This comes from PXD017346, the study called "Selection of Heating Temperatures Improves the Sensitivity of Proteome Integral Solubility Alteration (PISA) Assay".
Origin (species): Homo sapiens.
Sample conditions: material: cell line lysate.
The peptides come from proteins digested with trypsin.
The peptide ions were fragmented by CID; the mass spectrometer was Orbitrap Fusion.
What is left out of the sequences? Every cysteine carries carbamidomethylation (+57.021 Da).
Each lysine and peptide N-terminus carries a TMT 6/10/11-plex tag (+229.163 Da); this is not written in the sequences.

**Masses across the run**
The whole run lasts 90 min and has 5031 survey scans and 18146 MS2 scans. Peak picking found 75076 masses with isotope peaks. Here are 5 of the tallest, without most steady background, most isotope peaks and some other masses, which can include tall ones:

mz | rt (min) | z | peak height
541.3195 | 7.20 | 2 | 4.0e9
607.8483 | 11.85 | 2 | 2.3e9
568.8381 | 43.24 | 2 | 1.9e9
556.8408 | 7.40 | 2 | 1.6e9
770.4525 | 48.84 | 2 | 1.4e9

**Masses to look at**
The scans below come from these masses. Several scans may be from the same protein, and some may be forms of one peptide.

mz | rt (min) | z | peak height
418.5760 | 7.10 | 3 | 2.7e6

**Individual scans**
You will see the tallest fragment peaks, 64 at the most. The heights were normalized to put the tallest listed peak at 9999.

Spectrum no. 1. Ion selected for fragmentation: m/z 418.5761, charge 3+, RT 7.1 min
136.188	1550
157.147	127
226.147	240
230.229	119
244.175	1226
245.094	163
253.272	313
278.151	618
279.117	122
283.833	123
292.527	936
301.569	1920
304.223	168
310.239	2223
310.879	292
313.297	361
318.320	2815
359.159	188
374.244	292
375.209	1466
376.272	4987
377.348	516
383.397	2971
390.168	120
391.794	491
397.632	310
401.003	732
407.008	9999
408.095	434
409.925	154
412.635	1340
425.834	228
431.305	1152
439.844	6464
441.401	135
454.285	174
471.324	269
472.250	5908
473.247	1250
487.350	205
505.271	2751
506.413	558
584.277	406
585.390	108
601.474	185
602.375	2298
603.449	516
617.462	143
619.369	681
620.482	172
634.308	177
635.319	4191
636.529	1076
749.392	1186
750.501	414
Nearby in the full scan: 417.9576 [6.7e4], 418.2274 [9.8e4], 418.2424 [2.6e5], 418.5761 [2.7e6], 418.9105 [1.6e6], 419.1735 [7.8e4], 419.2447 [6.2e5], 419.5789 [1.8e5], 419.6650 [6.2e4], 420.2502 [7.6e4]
First choice: STSFPEK (0.55)
Matched peaks: [(375.209, "y4^2"), (376.272, "y1"), (505.271, "b3"), (602.375, "y3"), (634.308, "b4-H2O"), (749.392, "b5")]

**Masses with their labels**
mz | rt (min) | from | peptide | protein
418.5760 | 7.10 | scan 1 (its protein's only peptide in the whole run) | STSFPEK (uncertain) | MUCL3, if the peptide is right (rests on one peptide)